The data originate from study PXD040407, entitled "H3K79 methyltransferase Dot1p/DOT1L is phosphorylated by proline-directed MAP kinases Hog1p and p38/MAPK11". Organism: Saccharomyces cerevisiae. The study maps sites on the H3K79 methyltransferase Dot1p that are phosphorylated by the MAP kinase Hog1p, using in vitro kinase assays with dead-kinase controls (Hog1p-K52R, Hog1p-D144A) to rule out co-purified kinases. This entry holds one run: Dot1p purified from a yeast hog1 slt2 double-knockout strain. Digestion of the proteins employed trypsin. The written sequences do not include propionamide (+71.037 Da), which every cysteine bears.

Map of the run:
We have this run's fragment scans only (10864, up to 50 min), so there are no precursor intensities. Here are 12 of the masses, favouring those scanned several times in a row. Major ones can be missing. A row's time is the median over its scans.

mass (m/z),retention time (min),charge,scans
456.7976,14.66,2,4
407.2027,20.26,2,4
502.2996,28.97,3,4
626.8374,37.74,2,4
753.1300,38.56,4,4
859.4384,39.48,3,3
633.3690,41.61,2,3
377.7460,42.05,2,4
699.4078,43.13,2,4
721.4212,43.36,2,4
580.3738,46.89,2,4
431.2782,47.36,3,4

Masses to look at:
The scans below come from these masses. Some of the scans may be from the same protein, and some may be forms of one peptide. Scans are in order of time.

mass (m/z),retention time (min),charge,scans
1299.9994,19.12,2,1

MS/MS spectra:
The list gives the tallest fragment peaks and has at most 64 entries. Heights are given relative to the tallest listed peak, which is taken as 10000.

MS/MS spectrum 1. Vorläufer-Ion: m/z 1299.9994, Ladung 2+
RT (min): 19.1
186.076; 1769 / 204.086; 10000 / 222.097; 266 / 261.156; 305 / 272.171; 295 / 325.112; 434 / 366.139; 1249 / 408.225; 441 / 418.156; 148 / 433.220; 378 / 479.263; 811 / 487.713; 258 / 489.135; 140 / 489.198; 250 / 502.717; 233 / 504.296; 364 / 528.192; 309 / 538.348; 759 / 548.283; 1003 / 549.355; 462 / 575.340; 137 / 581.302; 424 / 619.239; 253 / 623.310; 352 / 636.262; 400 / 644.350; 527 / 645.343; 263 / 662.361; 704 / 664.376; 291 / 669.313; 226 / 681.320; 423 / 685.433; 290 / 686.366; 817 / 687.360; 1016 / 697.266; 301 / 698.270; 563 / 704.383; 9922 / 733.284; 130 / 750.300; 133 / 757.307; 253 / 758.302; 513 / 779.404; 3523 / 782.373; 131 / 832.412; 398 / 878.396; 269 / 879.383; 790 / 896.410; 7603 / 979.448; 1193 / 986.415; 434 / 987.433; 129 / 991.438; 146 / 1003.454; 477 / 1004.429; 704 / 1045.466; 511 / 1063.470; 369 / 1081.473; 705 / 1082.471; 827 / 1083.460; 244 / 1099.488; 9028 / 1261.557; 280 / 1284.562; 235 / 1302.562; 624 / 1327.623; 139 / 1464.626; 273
Assignments: 261.156 = y2 +NK | 408.225 = y3 +F | 479.263 = y4 +A | 681.320 = y6 +SD | 782.373 = y7 +T | 418.156 = b4 | 489.198 = b5 +A | 636.262 = b6 +F | 750.300 = b7 +N | 619.239 = b6-17 | 733.284 = b7-17 | 186.076 = HexNAc-H2O | 204.086 = HexNAc | 366.139 = HexHexNAc | 528.192 = Hex2HexNAc | 896.410 = Y0 | 1099.488 = Y1 | 1302.562 = Y2 | 1464.626 = Y3
Peptide matches:
1. N[+1702.5813]TSDAFNK 90%
Protein: Phospholipid:diacylglycerol acyltransferase (LRO1, P40345)

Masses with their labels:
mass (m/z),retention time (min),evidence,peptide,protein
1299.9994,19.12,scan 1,N[+1702.5813]TSDAFNK,LRO1